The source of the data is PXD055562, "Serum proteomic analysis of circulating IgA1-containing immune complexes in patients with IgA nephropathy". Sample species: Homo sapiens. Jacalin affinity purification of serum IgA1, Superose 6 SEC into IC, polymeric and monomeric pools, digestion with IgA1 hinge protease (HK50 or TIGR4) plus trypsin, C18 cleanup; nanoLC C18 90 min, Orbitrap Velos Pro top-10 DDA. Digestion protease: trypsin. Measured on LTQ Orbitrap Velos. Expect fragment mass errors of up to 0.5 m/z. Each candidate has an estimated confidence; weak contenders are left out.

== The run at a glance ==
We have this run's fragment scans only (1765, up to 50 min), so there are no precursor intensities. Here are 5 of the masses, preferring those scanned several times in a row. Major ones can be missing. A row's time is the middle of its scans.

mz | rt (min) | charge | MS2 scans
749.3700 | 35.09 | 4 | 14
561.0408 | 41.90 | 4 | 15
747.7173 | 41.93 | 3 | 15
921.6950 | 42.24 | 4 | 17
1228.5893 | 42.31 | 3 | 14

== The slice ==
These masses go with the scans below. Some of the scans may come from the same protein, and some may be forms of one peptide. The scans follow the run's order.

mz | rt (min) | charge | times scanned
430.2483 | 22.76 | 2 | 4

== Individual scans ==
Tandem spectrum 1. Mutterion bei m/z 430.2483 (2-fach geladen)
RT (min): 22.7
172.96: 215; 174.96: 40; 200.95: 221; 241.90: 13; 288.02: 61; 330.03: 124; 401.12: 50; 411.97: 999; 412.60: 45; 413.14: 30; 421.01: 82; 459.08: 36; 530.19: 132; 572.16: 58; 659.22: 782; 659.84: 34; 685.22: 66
Candidate: SIELEIR
ID confidence: low, 40%
Close rivals: ISELIER (very low, 30%); ISLEELR (very low, 25%)
More than one peptide fits the precursor and some of the fragments.
From: Protein phosphatase 1 regulatory subunit 26 (PPP1R26, Q5T8A7), if the peptide is right
Assignments, taking the likeliest candidate:
m/z 659.22: y5
m/z 200.95: b2
m/z 172.96: a2
m/z 530.19: y4
m/z 330.03: b3
m/z 421.01: parent-H2O++
m/z 685.22: b6
m/z 288.02: y2
m/z 572.16: b5
m/z 174.96: y1

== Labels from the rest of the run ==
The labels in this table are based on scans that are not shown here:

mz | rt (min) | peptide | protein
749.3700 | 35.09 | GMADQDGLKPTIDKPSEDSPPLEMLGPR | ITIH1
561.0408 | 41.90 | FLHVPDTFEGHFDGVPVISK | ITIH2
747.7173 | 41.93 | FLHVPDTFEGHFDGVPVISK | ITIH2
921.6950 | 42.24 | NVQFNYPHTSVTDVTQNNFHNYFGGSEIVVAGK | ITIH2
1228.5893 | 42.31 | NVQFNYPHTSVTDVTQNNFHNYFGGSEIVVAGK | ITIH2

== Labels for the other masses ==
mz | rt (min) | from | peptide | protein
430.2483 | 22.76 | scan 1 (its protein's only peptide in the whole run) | SIELEIR (only a guess) | PPP1R26, if the peptide is right (rests on one peptide)